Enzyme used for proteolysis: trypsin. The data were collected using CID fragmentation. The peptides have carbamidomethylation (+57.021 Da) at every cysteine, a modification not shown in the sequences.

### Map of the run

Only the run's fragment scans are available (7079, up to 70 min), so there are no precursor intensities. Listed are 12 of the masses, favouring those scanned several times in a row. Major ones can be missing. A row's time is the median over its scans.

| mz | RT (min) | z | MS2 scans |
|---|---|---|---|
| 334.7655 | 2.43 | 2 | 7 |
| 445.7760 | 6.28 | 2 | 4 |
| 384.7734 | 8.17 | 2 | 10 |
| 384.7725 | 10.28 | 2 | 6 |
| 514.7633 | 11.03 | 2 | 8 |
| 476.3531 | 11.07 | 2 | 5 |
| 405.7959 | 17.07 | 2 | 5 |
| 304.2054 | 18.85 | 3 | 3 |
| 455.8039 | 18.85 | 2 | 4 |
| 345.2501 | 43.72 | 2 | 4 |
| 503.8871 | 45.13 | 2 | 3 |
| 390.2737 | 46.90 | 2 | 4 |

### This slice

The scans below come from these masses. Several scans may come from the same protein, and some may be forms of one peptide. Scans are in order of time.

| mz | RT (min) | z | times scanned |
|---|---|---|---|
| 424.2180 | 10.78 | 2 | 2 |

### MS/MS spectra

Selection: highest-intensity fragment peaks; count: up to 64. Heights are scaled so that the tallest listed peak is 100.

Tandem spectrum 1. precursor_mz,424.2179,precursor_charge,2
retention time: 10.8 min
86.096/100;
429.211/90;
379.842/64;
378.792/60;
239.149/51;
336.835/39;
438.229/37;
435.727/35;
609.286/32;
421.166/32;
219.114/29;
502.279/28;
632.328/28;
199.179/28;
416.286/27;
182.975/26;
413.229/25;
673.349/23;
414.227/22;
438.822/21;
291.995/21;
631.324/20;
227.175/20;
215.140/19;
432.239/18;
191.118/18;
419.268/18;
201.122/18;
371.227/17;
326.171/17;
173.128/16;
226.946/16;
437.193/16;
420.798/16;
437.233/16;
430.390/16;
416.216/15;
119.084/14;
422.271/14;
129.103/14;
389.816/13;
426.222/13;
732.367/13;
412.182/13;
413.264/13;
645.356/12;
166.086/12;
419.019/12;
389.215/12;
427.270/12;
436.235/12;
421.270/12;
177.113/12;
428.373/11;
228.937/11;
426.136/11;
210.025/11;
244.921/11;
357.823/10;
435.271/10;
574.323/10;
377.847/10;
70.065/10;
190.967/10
Peak labels: nothing assigned
Call: not identified

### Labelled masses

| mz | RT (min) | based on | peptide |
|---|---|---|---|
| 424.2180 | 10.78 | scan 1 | unlabelled |